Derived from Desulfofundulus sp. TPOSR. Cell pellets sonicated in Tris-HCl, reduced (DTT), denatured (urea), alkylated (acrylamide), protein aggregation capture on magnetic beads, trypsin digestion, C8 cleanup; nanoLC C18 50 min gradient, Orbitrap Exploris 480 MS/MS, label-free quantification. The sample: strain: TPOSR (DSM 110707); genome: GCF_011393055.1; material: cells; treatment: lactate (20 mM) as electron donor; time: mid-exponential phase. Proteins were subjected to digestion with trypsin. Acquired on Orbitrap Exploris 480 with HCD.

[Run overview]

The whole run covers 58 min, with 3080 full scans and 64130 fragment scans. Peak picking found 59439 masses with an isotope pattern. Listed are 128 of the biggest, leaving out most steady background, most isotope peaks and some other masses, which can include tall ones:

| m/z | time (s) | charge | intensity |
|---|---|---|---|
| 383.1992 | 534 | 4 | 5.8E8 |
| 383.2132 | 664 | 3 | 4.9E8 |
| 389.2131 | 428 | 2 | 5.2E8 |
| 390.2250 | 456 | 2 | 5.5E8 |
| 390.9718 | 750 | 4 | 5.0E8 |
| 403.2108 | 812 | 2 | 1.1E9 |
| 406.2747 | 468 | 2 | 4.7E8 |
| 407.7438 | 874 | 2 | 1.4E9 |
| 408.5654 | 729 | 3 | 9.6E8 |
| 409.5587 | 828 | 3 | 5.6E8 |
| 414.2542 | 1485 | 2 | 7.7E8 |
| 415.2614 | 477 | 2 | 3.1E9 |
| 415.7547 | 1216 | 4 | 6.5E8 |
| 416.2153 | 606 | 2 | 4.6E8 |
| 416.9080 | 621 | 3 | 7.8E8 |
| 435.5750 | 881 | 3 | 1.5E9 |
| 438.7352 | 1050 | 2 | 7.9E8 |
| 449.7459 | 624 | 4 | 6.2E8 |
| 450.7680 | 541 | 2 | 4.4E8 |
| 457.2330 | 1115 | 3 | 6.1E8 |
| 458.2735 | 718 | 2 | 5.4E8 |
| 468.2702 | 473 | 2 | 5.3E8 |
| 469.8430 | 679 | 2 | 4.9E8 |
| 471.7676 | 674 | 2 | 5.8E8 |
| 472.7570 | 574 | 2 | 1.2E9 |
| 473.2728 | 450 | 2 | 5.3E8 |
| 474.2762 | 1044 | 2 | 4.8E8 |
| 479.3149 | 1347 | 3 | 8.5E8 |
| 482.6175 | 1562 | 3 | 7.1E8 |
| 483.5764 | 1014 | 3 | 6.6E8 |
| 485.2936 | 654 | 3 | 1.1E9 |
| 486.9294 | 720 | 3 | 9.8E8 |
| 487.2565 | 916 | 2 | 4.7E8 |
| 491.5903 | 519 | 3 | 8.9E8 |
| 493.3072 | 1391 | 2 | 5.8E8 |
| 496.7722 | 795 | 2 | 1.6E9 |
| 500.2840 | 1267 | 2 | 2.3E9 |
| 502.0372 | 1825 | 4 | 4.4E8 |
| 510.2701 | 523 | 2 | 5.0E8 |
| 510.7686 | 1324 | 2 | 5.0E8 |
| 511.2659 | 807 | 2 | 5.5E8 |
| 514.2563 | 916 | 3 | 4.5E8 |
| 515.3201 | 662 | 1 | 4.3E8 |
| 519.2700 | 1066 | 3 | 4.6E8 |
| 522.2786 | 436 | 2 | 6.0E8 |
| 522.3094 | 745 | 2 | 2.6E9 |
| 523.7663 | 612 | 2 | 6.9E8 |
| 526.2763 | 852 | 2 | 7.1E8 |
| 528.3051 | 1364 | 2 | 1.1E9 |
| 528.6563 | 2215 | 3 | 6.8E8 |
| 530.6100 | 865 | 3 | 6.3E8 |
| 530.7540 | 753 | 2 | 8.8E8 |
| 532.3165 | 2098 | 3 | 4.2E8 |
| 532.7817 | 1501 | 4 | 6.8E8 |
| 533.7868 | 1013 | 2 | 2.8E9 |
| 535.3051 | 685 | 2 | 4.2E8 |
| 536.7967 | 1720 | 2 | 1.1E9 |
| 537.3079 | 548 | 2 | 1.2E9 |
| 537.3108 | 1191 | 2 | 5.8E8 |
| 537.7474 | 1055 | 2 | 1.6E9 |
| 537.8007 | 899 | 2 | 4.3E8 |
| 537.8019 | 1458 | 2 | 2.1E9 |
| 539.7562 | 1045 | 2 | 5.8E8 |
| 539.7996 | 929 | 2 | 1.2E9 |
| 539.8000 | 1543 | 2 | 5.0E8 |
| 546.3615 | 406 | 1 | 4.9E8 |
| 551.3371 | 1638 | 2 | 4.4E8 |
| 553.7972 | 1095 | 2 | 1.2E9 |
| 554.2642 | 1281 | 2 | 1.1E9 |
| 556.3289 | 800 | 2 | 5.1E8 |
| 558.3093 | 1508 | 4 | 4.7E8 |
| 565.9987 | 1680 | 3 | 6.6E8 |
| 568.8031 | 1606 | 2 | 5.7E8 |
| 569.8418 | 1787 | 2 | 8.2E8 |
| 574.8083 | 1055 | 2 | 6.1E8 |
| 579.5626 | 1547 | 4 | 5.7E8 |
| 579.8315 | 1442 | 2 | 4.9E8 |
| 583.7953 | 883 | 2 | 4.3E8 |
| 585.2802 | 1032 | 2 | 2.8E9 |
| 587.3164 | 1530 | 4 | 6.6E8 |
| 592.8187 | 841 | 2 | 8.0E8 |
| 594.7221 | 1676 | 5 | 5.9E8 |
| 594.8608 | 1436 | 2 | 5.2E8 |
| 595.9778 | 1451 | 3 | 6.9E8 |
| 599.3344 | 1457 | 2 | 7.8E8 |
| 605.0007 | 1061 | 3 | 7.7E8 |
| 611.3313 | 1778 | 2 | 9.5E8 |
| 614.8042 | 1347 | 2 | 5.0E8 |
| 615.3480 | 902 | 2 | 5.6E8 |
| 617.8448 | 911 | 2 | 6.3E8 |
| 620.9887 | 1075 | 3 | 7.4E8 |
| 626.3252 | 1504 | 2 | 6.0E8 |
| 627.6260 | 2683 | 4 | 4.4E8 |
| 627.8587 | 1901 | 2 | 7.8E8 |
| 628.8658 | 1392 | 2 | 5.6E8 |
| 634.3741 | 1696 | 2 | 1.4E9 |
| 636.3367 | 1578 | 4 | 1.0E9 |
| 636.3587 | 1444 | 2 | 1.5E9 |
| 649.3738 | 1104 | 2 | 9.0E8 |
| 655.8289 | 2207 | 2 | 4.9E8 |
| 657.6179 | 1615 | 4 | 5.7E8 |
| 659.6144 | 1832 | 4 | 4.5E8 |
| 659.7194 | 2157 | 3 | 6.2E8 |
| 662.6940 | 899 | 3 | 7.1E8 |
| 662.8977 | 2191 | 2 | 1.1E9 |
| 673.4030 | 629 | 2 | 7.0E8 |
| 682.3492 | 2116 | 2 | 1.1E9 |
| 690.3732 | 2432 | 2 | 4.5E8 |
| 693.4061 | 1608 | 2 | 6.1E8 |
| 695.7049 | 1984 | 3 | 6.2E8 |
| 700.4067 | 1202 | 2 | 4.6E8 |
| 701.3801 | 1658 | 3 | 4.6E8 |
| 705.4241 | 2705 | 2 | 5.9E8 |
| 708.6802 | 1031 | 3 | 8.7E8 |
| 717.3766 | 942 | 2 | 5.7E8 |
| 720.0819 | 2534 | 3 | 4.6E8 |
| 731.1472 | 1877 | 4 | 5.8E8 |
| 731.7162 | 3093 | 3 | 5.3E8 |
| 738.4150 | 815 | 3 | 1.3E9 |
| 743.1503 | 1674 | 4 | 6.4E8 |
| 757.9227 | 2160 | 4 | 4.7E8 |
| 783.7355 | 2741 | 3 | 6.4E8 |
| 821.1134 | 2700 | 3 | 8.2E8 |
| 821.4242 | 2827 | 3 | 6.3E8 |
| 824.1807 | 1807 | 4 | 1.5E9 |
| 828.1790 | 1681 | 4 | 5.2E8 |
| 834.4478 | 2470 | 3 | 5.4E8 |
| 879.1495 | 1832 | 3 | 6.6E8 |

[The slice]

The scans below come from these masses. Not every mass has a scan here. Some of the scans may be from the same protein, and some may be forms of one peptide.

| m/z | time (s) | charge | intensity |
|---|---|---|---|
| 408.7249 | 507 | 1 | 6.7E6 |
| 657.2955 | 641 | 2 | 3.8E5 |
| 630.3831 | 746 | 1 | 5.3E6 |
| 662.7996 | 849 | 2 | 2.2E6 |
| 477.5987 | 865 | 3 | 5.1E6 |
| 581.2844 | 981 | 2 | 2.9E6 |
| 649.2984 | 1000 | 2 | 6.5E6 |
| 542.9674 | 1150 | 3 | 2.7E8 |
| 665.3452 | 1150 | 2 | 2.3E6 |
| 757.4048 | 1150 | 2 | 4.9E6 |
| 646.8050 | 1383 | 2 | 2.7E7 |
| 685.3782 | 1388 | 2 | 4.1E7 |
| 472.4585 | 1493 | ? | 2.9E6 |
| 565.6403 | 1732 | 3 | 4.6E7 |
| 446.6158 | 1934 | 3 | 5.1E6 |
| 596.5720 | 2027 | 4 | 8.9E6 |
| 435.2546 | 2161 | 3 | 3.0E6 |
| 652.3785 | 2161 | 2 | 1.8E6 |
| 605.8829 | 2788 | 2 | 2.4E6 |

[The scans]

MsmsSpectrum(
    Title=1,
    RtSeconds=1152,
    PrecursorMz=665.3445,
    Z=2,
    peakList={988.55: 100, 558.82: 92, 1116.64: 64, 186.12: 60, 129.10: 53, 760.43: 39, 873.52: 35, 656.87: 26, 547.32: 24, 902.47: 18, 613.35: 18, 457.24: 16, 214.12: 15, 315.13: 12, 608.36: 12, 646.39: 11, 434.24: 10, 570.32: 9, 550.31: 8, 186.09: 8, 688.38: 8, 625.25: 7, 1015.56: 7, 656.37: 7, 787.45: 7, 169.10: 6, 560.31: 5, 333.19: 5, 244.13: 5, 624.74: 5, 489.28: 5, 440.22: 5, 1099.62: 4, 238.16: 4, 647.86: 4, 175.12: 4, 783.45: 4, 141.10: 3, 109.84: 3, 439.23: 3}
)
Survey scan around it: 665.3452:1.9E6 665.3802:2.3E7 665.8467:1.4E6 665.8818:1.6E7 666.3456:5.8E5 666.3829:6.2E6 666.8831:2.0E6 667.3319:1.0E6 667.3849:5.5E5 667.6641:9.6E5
Top hit: ANEIDVQAGREK
Certainty: strong, 90%
Source protein: Gamma-glutamyl phosphate reductase (proA, A0A1M6FHS5, Desulfofundulus thermosubterraneus)
Fragment matches: y4 489.28; y5 +A 560.31; y6 +Q 688.38; y7 +V 787.45; y8 +D 902.47; y9 +I 1015.56; b3 +ANE 315.13; y1-H2O 129.10

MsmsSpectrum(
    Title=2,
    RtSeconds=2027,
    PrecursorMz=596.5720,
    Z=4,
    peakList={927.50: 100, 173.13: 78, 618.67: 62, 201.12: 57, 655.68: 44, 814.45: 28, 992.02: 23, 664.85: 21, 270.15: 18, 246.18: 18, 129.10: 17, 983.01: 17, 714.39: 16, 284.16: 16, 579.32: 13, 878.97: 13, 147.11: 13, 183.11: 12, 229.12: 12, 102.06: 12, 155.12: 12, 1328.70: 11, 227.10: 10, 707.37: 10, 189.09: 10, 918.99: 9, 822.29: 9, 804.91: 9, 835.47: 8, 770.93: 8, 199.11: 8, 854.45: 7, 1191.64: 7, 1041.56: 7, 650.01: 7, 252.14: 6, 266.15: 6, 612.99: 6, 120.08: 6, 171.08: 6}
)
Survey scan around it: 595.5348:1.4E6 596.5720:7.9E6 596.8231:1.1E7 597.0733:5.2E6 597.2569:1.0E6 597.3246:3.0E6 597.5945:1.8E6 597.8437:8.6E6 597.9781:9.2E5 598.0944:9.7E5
Top hit: LSTVEPESLVHDLQKQGFEVK
Certainty: very strong, 99%
Source protein: Acetoin utilization protein AcuB (SAMN02745219_02864, A0A1M6KF41, Desulfofundulus thermosubterraneus)
Fragment matches: y1 +K 147.11; y2 +V 246.18; y5 +GFE 579.32; y6 +Q 707.37; y7 +K 835.47; y10 +DLQ 1191.64; y11 +H 1328.70; y11²⁺ 664.85; y12²⁺ +V 714.39; y13²⁺ +L 770.93; y14²⁺ +S 814.45; y15²⁺ +E 878.97; y16²⁺ +P 927.50; y16³⁺ 618.67; y17²⁺ +E 992.02; y18²⁺ +V 1041.56; b2 +LS 201.12; y1-H2O 129.10; y16-NH3²⁺ 918.99; y17-H2O²⁺ 983.01; b2-H2O 183.11; b3-H2O 284.16; a2 173.13; int. ST-H2O 171.08; int. ST 189.09; int. EP-CO 199.11; int. EP 227.10; int. VE 229.12; imm E 102.06; imm F 120.08

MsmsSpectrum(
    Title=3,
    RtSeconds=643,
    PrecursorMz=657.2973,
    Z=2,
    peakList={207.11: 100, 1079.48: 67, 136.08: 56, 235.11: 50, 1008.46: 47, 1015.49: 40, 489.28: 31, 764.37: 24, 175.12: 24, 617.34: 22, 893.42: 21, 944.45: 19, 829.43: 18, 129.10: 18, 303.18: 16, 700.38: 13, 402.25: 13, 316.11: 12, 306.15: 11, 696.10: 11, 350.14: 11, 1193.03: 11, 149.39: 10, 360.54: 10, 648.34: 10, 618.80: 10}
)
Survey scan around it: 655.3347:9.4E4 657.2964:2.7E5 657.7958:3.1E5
Top hit: AYADEM(+15.99)QSVQR
Certainty: very strong, 99%
Source protein: DUF366 domain-containing protein (SAMN02745219_00907, A0A1M6DHD5, Desulfofundulus thermosubterraneus)
Fragment matches: y1 +R 175.12; y2 +Q 303.18; y3 +V 402.25; y4 +S 489.28; y5 +Q 617.34; y7 +EM(+15.99) 893.42; y8 +D 1008.46; y9 +A 1079.48; b2 +AY 235.11; b3 +A 306.15; y6-CH4SO 700.38; y7-CH4SO 829.43; y8-CH4SO 944.45; y9-CH4SO 1015.49; a2 207.11; int. ADE 316.11; int. YAD 350.14; imm Y 136.08

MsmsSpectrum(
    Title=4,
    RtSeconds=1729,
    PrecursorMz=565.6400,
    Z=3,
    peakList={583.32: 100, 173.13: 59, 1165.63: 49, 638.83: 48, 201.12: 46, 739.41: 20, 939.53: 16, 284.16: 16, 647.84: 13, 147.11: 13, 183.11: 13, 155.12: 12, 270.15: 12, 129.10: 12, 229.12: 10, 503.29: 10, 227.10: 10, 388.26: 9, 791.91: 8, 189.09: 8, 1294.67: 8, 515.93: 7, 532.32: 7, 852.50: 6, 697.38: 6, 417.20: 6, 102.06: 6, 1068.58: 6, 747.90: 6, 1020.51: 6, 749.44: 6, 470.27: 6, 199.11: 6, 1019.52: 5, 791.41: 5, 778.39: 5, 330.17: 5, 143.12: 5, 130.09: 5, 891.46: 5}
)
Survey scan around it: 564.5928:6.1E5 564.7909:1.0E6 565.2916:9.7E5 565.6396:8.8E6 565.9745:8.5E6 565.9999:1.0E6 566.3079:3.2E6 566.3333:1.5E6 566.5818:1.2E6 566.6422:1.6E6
Compared with scan 2, this peptide measures about 688.36 Da lighter. The peaks in common include that scan's b2 and y1. Moved by the same mass, divided by the ion's charge: that scan's y10 to 503.29 (y4 here), y14²⁺ to 470.27 (y8²⁺ here), y16²⁺ to 583.32 (y10²⁺ here), y17²⁺ to 647.84 (y11²⁺ here), y18²⁺ to 697.38 (y12²⁺ here).
Top hit: LSTVEPESLVHDLQK
Certainty: very strong, 99%
Source protein: Acetoin utilization protein AcuB (SAMN02745219_02864, A0A1M6KF41, Desulfofundulus thermosubterraneus)
Fragment matches: y1 +K 147.11; y3 +LQ 388.26; y4 +D 503.29; y6 +VH 739.41; y7 +L 852.50; y8 +S 939.53; y8²⁺ 470.27; y9 +E 1068.58; y10 +P 1165.63; y10²⁺ 583.32; y11 +E 1294.67; y11²⁺ 647.84; y12²⁺ +V 697.38; y13²⁺ +T 747.90; y14²⁺ +S 791.41; b2 +LS 201.12; y1-H2O 129.10; y1-NH3 130.09; y11-H2O²⁺ 638.83; b2-H2O 183.11; b3-H2O 284.16; a2 173.13; int. ST 189.09; int. EP-CO 199.11; int. EP 227.10; int. VE 229.12; int. TVE 330.17; int. STVE 417.20; imm E 102.06; y14²⁺+i 791.91

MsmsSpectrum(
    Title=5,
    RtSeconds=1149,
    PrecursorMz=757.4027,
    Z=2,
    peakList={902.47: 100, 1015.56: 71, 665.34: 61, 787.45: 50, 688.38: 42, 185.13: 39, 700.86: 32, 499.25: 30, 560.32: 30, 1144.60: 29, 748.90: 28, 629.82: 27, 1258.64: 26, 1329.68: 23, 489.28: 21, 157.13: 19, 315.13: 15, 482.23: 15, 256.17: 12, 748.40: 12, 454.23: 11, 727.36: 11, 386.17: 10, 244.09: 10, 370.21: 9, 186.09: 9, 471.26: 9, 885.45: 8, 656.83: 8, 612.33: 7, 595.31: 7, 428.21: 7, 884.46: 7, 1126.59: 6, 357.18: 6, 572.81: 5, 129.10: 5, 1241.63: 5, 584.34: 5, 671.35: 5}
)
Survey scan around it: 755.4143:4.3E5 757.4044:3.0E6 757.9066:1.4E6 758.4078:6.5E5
Against scan 1, the neutral mass is about 184.12 Da heavier. The two peak together, so the shorter may have broken off the longer in the ion source. Recurring here: scan 1's y4, y5, y6, y7, y8 and y9. Moved by the same mass: scan 1's b3 to 499.25 (b5 here).
Top hit: LAANEIDVQAGREK
Certainty: very strong, 99%
Source protein: Gamma-glutamyl phosphate reductase (proA, A0A1M6FHS5, Desulfofundulus thermosubterraneus)
Fragment matches: y4 489.28; y5 +A 560.32; y6 +Q 688.38; y7 +V 787.45; y8 +D 902.47; y9 +I 1015.56; y10 +E 1144.60; y10²⁺ 572.81; y11 +N 1258.64; y11²⁺ 629.82; y12 +A 1329.68; y12²⁺ 665.34; y13²⁺ +A 700.86; b2 +LA 185.13; b3 +A 256.17; b4 +N 370.21; b5 +E 499.25; b6 +I 612.33; b7 +D 727.36; y1-H2O 129.10; y6-NH3 671.35; y8-H2O 884.46; y8-NH3 885.45; y10-H2O 1126.59; y11-NH3 1241.63; y12-NH3²⁺ 656.83; b5-NH3 482.23; b6-NH3 595.31; a2 157.13; a5 471.26; a6 584.34; precursor-H2O²⁺ 748.40; precursor-NH3²⁺ 748.90; int. AN 186.09; int. NE 244.09; int. ANE 315.13; int. NEI 357.18; int. AANE 386.17; int. ANEI 428.21

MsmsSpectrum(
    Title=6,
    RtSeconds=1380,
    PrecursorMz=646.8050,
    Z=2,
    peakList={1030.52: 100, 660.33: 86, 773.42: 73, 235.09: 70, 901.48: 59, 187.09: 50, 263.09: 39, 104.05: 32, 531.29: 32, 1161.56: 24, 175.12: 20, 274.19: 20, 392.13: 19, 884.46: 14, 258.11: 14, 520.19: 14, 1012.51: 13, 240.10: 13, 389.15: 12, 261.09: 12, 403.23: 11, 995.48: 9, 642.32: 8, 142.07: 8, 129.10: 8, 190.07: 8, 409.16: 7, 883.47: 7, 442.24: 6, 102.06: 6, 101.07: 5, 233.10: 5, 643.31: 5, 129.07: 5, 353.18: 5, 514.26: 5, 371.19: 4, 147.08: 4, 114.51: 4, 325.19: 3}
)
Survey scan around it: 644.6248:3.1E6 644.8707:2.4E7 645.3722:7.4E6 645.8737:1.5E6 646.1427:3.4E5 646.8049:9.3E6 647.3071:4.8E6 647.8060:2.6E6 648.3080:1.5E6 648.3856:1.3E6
Top hit: MMEQIEQEVR
Certainty: very strong, 99%
Source protein: Gamma-glutamyl phosphate reductase (proA, A0A1M6FHS5, Desulfofundulus thermosubterraneus)
Fragment matches: y1 +R 175.12; y2 +V 274.19; y3 +E 403.23; y4 +Q 531.29; y5 +E 660.33; y6 +I 773.42; y7 +Q 901.48; y8 +E 1030.52; y9 +M 1161.56; b2 +MM 263.09; b3 +E 392.13; b4 +Q 520.19; y4-NH3 514.26; y5-H2O 642.32; y5-NH3 643.31; y7-H2O 883.47; y7-NH3 884.46; y7-H2O²⁺ 442.24; y8-H2O 1012.51; a2 235.09; int. ME-CO 233.10; int. EQ-H2O 240.10; int. EQ 258.11; int. ME 261.09; int. EQI-H2O 353.18; int. EQI 371.19; int. MEQ 389.15; imm Q 101.07; imm E 102.06; imm M 104.05

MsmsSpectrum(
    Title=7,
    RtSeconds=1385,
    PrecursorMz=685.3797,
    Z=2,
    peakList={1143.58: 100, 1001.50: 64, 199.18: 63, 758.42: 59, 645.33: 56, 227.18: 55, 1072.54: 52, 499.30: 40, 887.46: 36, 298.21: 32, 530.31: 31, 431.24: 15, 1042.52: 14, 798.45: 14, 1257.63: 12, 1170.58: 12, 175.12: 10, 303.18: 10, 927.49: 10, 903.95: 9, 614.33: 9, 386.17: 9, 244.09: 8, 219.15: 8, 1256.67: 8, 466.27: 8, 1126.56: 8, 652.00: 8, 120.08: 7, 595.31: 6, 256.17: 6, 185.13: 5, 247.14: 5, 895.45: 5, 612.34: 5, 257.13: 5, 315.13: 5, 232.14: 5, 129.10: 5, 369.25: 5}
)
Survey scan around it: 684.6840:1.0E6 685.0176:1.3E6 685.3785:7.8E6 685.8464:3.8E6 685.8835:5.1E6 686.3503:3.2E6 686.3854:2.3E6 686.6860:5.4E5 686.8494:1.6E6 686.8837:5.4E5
Top hit: ILAANEIDVQAGR
Certainty: very strong, 99%
Source protein: Gamma-glutamyl phosphate reductase (proA, A0A1M6FHS5, Desulfofundulus thermosubterraneus)
Fragment matches: y1 +R 175.12; y2 +G 232.14; y3 +A 303.18; y4 +Q 431.24; y5 +V 530.31; y6 +D 645.33; y7 +I 758.42; y8 +E 887.46; y9 +N 1001.50; y10 +A 1072.54; y11 +A 1143.58; y12 +L 1256.67; b2 +IL 227.18; b3 +A 298.21; b4 +A 369.25; b6 +NE 612.34; y11-NH3 1126.56; b5-NH3 466.27; b6-NH3 595.31; a2 199.18; int. LA 185.13; int. NE 244.09; int. LAA 256.17; int. AAN 257.13; int. ANE 315.13; int. AANE 386.17

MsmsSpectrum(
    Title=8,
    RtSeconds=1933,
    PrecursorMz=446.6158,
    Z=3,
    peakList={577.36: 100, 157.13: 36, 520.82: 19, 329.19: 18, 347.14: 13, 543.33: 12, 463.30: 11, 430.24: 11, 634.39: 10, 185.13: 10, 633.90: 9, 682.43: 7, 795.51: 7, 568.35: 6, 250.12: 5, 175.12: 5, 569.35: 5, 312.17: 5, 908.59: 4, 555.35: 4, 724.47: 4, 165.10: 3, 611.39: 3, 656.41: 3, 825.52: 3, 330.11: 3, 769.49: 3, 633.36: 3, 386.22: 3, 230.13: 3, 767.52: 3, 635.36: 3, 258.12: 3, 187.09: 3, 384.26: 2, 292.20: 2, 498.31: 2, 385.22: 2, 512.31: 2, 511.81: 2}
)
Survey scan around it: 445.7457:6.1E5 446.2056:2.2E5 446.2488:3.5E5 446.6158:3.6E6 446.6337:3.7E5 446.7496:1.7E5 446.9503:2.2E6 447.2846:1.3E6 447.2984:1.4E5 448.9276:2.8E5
Top hit: ALIDRLLLTPGR
Certainty: very strong, 99%
Source protein: Gamma-glutamyl phosphate reductase (proA, A0A1M6FHS5, Desulfofundulus thermosubterraneus)
Fragment matches: y1 +R 175.12; y3 +PG 329.19; y3²⁺ 165.10; y4 +T 430.24; y5 +L 543.33; y6 +L 656.41; y7 +L 769.49; y8²⁺ +R 463.30; y9²⁺ +D 520.82; y10²⁺ +I 577.36; y11²⁺ +L 633.90; b2 +AL 185.13; b5 +IDR 569.35; b6 +L 682.43; b7 +L 795.51; b8 +L 908.59; y3-NH3 312.17; y9-H2O²⁺ 511.81; y9-NH3²⁺ 512.31; y10-H2O²⁺ 568.35; a2 157.13; a7 767.52; int. IDR 385.22; int. LIDR 498.31

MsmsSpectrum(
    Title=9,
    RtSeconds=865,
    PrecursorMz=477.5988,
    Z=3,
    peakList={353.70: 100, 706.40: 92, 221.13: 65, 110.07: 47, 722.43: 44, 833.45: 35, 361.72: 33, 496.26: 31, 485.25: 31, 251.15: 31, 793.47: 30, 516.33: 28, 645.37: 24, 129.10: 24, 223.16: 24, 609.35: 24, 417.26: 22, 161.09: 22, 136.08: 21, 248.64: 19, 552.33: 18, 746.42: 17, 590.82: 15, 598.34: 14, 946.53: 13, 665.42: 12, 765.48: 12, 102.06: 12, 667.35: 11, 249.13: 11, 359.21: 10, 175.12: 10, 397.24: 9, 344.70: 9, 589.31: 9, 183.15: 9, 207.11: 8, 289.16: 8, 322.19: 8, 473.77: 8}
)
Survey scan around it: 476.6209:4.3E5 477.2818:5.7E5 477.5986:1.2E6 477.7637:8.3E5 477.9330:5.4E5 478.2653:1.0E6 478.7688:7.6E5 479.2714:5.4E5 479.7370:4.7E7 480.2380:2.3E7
Top hit: HLAYLSTEVKNR
Certainty: very strong, 99%
Source protein: Gamma-glutamyl phosphate reductase (proA, A0A1M6FHS5, Desulfofundulus thermosubterraneus)
Fragment matches: y1 +R 175.12; y2 +N 289.16; y3 +K 417.26; y4 +V 516.33; y5 +E 645.37; y6 +T 746.42; y7 +S 833.45; y8 +L 946.53; y8²⁺ 473.77; y10²⁺ +AY 590.82; b2 +HL 251.15; b3 +A 322.19; b4 +Y 485.25; b5 +L 598.34; b6-H2O 667.35; a2 223.16; imm E 102.06; imm H 110.07; imm Y 136.08
Likely also present: TFPLHSPR/2 at m/z 477.76, with b2 249.13; y3 359.21; y4 496.26; y5 609.35; y6 706.40

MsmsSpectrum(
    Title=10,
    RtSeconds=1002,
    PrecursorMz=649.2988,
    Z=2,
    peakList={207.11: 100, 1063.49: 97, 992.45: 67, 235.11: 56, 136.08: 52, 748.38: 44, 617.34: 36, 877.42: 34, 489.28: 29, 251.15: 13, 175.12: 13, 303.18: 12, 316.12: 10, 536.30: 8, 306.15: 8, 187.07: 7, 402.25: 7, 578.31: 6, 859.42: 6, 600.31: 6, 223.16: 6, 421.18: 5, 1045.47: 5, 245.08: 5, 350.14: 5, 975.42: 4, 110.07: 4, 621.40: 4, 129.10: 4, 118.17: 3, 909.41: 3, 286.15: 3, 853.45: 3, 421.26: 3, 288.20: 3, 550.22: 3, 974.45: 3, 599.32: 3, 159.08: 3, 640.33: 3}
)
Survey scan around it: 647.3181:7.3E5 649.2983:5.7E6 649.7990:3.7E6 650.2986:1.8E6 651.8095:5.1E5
Compared with scan 3, the neutral mass is about 16.00 Da lighter. The peaks in common include scan 3's b2, b3, y1, y2, y3, y4 and y5. Shifted by that mass: scan 3's y7 to 877.42, y8 to 992.45, y9 to 1063.49.
Top hit: AYADEMQSVQR
Certainty: very strong, 99%
Source protein: DUF366 domain-containing protein (SAMN02745219_00907, A0A1M6DHD5, Desulfofundulus thermosubterraneus)
Fragment matches: y1 +R 175.12; y2 +Q 303.18; y3 +V 402.25; y4 +S 489.28; y5 +Q 617.34; y6 +M 748.38; y7 +E 877.42; y8 +D 992.45; y9 +A 1063.49; b2 +AY 235.11; b3 +A 306.15; b4 +D 421.18; b5 +E 550.22; y2-NH3 286.15; y5-NH3 600.31; y7-H2O 859.42; y8-H2O 974.45; y8-NH3 975.42; y9-H2O 1045.47; a2 207.11; int. AD-CO 159.08; int. AD 187.07; int. DE 245.08; int. ADE 316.12; imm Y 136.08

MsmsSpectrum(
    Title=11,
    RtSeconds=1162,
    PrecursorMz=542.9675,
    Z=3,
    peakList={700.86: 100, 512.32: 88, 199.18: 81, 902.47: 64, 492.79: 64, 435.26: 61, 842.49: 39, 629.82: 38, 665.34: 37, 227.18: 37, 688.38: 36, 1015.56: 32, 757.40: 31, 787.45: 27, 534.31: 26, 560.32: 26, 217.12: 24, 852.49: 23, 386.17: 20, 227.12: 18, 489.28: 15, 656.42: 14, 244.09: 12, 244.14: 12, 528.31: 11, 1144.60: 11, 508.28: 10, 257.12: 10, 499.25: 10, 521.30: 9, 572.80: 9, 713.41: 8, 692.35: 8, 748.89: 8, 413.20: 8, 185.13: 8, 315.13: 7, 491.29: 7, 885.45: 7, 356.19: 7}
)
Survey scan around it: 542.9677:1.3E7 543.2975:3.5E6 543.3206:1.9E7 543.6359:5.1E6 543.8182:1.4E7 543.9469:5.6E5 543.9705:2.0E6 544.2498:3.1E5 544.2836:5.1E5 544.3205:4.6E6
Against scan 5, the neutral mass is about 113.09 Da heavier. The two peak together, so the shorter may have broken off the longer in the ion source. The peaks in common include that scan's y7, y8, y9, y10, y10²⁺, y11²⁺, y12²⁺ and y13²⁺.
Top hit: ILAANEIDVQAGREK
Certainty: very strong, 99%
Source protein: Gamma-glutamyl phosphate reductase (proA, A0A1M6FHS5, Desulfofundulus thermosubterraneus)
Fragment matches: y4 489.28; y5 +A 560.32; y6 +Q 688.38; y7 +V 787.45; y8 +D 902.47; y9 +I 1015.56; y9²⁺ 508.28; y10 +E 1144.60; y10²⁺ 572.80; y11²⁺ +N 629.82; y12²⁺ +A 665.34; y13²⁺ +A 700.86; y14²⁺ +L 757.40; b2 +IL 227.18; y8-NH3 885.45; y13-NH3²⁺ 692.35; y14-NH3²⁺ 748.89; a2 199.18; int. LA 185.13; int. NE 244.09; int. AAN 257.12; int. ANE 315.13; int. VQAG 356.19; int. AANE 386.17

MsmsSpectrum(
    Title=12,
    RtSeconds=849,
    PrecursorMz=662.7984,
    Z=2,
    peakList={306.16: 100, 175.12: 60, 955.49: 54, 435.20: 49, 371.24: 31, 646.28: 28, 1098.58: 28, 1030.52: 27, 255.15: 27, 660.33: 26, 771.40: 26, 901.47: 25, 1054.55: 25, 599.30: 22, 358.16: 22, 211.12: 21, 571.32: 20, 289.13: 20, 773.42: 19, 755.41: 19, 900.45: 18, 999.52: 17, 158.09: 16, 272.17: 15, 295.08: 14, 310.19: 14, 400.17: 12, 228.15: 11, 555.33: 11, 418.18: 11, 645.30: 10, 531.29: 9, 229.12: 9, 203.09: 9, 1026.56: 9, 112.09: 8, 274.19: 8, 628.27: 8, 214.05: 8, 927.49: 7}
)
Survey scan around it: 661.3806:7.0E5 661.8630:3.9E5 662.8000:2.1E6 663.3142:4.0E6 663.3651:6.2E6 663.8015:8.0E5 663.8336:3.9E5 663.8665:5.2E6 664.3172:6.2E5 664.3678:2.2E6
Relative to scan 6, this peptide measures about 31.99 Da heavier. Recurring here: that scan's y1, y2, y4, y5, y6, y7 and y8. Moved by the same mass: that scan's b2 to 295.08.
Top hit: M(+15.99)M(+15.99)EQIEQEVR
Certainty: very strong, 99%
Source protein: Gamma-glutamyl phosphate reductase (proA, A0A1M6FHS5, Desulfofundulus thermosubterraneus)
Fragment matches: y1 +R 175.12; y2 +V 274.19; y4 +QE 531.29; y5 +E 660.33; y6 +I 773.42; y7 +Q 901.47; y8 +E 1030.52; b2 +M(+15.99)M(+15.99) 295.08; y1-NH3 158.09; y6-H2O 755.41; imm R-NH3 112.09
Likely also present: ARVVEAEAEVPR/2 at m/z 663.36, with b2 228.15; y2 272.17; y3 371.24; b5 555.33; y5 571.32; y7 771.40; y8 900.45; b9 955.49; y9 999.52; b10 1054.55; y10 1098.58

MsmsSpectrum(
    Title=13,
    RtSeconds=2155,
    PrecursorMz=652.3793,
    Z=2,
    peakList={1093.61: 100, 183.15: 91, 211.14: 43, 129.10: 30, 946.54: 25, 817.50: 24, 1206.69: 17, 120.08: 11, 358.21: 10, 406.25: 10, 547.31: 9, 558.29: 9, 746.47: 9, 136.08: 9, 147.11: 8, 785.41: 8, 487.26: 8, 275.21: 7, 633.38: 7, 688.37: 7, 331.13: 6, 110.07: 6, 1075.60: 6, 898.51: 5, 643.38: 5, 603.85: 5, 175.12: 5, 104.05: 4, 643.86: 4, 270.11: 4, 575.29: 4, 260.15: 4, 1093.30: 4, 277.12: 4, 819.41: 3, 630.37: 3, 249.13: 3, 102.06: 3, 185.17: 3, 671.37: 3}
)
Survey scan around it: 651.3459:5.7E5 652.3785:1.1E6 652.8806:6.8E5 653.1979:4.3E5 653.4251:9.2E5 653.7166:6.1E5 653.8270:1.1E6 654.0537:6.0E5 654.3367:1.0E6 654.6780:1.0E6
Top hit: PIFEALNIMKK
Certainty: very strong, 99%
Source protein: Acetoin utilization protein AcuB (SAMN02745219_02864, A0A1M6KF41, Desulfofundulus thermosubterraneus)
Fragment matches: y1 +K 147.11; y2 +K 275.21; y3 +M 406.25; y5 +NI 633.38; y6 +L 746.47; y7 +A 817.50; y8 +E 946.54; y9 +F 1093.61; y9²⁺ 547.31; y10 +I 1206.69; y10²⁺ 603.85; b2 +PI 211.14; b3 +F 358.21; b4 +E 487.26; b5 +A 558.29; b6 +L 671.37; b7 +N 785.41; b8 +I 898.51; y1-H2O 129.10; y9-H2O 1075.60; a2 183.15; precursor-H2O²⁺ 643.38; precursor-NH3²⁺ 643.86; int. FE-CO 249.13; int. MK 260.15; int. FE 277.12; imm E 102.06; imm M 104.05; imm F 120.08

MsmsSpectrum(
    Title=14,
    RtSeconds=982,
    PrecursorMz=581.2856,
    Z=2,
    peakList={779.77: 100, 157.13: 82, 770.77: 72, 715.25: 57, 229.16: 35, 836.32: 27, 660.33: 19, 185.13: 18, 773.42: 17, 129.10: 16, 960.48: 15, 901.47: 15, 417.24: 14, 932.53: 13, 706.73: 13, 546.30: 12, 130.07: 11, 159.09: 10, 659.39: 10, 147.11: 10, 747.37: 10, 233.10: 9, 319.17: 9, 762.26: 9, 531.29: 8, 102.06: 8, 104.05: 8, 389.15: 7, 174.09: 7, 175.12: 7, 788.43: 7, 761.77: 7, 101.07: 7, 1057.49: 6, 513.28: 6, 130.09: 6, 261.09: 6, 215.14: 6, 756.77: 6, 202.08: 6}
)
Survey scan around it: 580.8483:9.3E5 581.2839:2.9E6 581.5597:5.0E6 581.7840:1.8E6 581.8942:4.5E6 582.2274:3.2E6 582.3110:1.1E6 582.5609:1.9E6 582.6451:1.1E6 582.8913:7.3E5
Compared with scan 6, the neutral mass is about 131.04 Da lighter. Recurring here: scan 6's y1, y4, y5, y6 and y7. Moved by the same mass: that scan's b3 to 261.09 (b2 here), b4 to 389.15 (b3 here).
Top hit: MEQIEQEVR
Certainty: strong, 90%
Source protein: Gamma-glutamyl phosphate reductase (proA, A0A1M6FHS5, Desulfofundulus thermosubterraneus)
Fragment matches: y1 +R 175.12; y4 +QEV 531.29; y5 +E 660.33; y6 +I 773.42; y7 +Q 901.47; b2 +ME 261.09; b3 +Q 389.15; y4-H2O 513.28; a2 233.10; imm Q 101.07; imm E 102.06; imm M 104.05

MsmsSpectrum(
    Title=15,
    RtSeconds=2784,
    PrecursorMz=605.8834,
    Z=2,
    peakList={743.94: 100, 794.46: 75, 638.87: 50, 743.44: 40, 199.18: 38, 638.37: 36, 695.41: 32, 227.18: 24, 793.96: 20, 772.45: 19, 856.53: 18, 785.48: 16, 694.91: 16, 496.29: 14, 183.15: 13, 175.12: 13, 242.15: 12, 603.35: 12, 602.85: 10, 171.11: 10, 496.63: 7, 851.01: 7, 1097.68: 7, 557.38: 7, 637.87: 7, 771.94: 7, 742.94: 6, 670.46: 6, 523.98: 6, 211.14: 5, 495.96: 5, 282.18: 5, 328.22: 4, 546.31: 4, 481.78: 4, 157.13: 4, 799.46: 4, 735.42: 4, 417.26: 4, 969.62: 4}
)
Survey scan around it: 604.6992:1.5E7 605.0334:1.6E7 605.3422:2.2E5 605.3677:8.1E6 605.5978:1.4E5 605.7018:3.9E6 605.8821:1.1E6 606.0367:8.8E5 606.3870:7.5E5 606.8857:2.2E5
Top hit: IGALADILAVVR
Certainty: strong, 90%
Source protein: Acetoin utilization protein AcuB (SAMN02745219_02864, A0A1M6KF41, Desulfofundulus thermosubterraneus)
Fragment matches: y1 +R 175.12; y5 557.38; y6 +I 670.46; y7 +D 785.48; y8 +A 856.53; y11 +GAL 1097.68; b2 +IG 171.11; b3 +A 242.15

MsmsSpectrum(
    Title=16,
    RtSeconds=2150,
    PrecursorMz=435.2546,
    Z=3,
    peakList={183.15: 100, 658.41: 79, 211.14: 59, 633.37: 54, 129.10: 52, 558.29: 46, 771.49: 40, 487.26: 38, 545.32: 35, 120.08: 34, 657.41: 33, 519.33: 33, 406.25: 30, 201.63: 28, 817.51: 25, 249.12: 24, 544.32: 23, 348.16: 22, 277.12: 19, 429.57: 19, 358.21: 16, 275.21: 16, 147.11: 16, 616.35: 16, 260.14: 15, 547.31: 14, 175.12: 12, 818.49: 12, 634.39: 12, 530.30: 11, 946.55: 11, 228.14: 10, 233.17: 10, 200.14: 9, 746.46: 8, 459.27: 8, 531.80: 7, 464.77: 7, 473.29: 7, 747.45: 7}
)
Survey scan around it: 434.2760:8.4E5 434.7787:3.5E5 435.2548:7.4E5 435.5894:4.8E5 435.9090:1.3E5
The same neutral mass as scan 13, at another charge and at about the same time. The peaks in common include scan 13's y1, y2, y3, y5, y6, y7, y8 and y9²⁺.
Top hit: PIFEALNIMKK
Certainty: very strong, 99%
Source protein: Acetoin utilization protein AcuB (SAMN02745219_02864, A0A1M6KF41, Desulfofundulus thermosubterraneus)
Fragment matches: y1 +K 147.11; y2 +K 275.21; y3 +M 406.25; y4 +I 519.33; y5 +N 633.37; y6 +L 746.46; y7 +A 817.51; y8 +E 946.55; y9²⁺ +F 547.31; b2 +PI 211.14; b3 +F 358.21; b4 +E 487.26; b5 +A 558.29; y1-H2O 129.10; y5-NH3 616.35; y8-H2O²⁺ 464.77; a2 183.15; a4 459.27; a5 530.30; precursor-NH3³⁺ 429.57; int. LN-CO 200.14; int. LN 228.14; int. FE-CO 249.12; int. MK 260.14; int. FE 277.12; int. FEA 348.16; imm F 120.08

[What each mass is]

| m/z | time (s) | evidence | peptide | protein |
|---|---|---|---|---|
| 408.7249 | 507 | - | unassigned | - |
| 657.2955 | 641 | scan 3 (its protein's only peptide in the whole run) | AYADEM(+15.99)QSVQR | DUF366 domain-containing protein (A0A1M6DHD5) (rests on one peptide) |
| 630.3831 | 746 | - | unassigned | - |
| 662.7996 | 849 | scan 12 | M(+15.99)M(+15.99)EQIEQEVR | proA |
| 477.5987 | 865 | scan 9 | HLAYLSTEVKNR | proA |
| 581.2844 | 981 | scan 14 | MEQIEQEVR | proA |
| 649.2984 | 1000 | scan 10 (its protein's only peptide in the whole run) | AYADEMQSVQR | DUF366 domain-containing protein (A0A1M6DHD5) (rests on one peptide) |
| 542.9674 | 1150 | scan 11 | ILAANEIDVQAGREK | proA |
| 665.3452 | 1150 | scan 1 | ANEIDVQAGREK | proA |
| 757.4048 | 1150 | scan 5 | LAANEIDVQAGREK | proA |
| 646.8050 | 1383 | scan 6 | MMEQIEQEVR | proA |
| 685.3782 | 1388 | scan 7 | ILAANEIDVQAGR | proA |
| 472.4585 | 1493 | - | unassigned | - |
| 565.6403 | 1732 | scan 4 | LSTVEPESLVHDLQK | Acetoin utilization protein AcuB (A0A1M6KF41) |
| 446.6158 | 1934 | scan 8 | ALIDRLLLTPGR | proA |
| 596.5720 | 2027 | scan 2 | LSTVEPESLVHDLQKQGFEVK | Acetoin utilization protein AcuB (A0A1M6KF41) |
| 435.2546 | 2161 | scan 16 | PIFEALNIMKK | Acetoin utilization protein AcuB (A0A1M6KF41) |
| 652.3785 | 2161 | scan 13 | PIFEALNIMKK | Acetoin utilization protein AcuB (A0A1M6KF41) |
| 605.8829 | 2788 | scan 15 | IGALADILAVVR | Acetoin utilization protein AcuB (A0A1M6KF41) |

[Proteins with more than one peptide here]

- Scans 1, 5, 6, 7, 8, 9, 11, 12 and 14: 8 peptides of Gamma-glutamyl phosphate reductase (proA, A0A1M6FHS5, Desulfofundulus thermosubterraneus). These scans cover residues 1-10, 22-33, 49-63 and 68-79 of its 420 residues.
- Scans 2, 4, 13, 15 and 16: 4 peptides of Acetoin utilization protein AcuB (SAMN02745219_02864, A0A1M6KF41, Desulfofundulus thermosubterraneus). These scans cover residues 19-29, 151-162 and 187-207 of its 210 residues.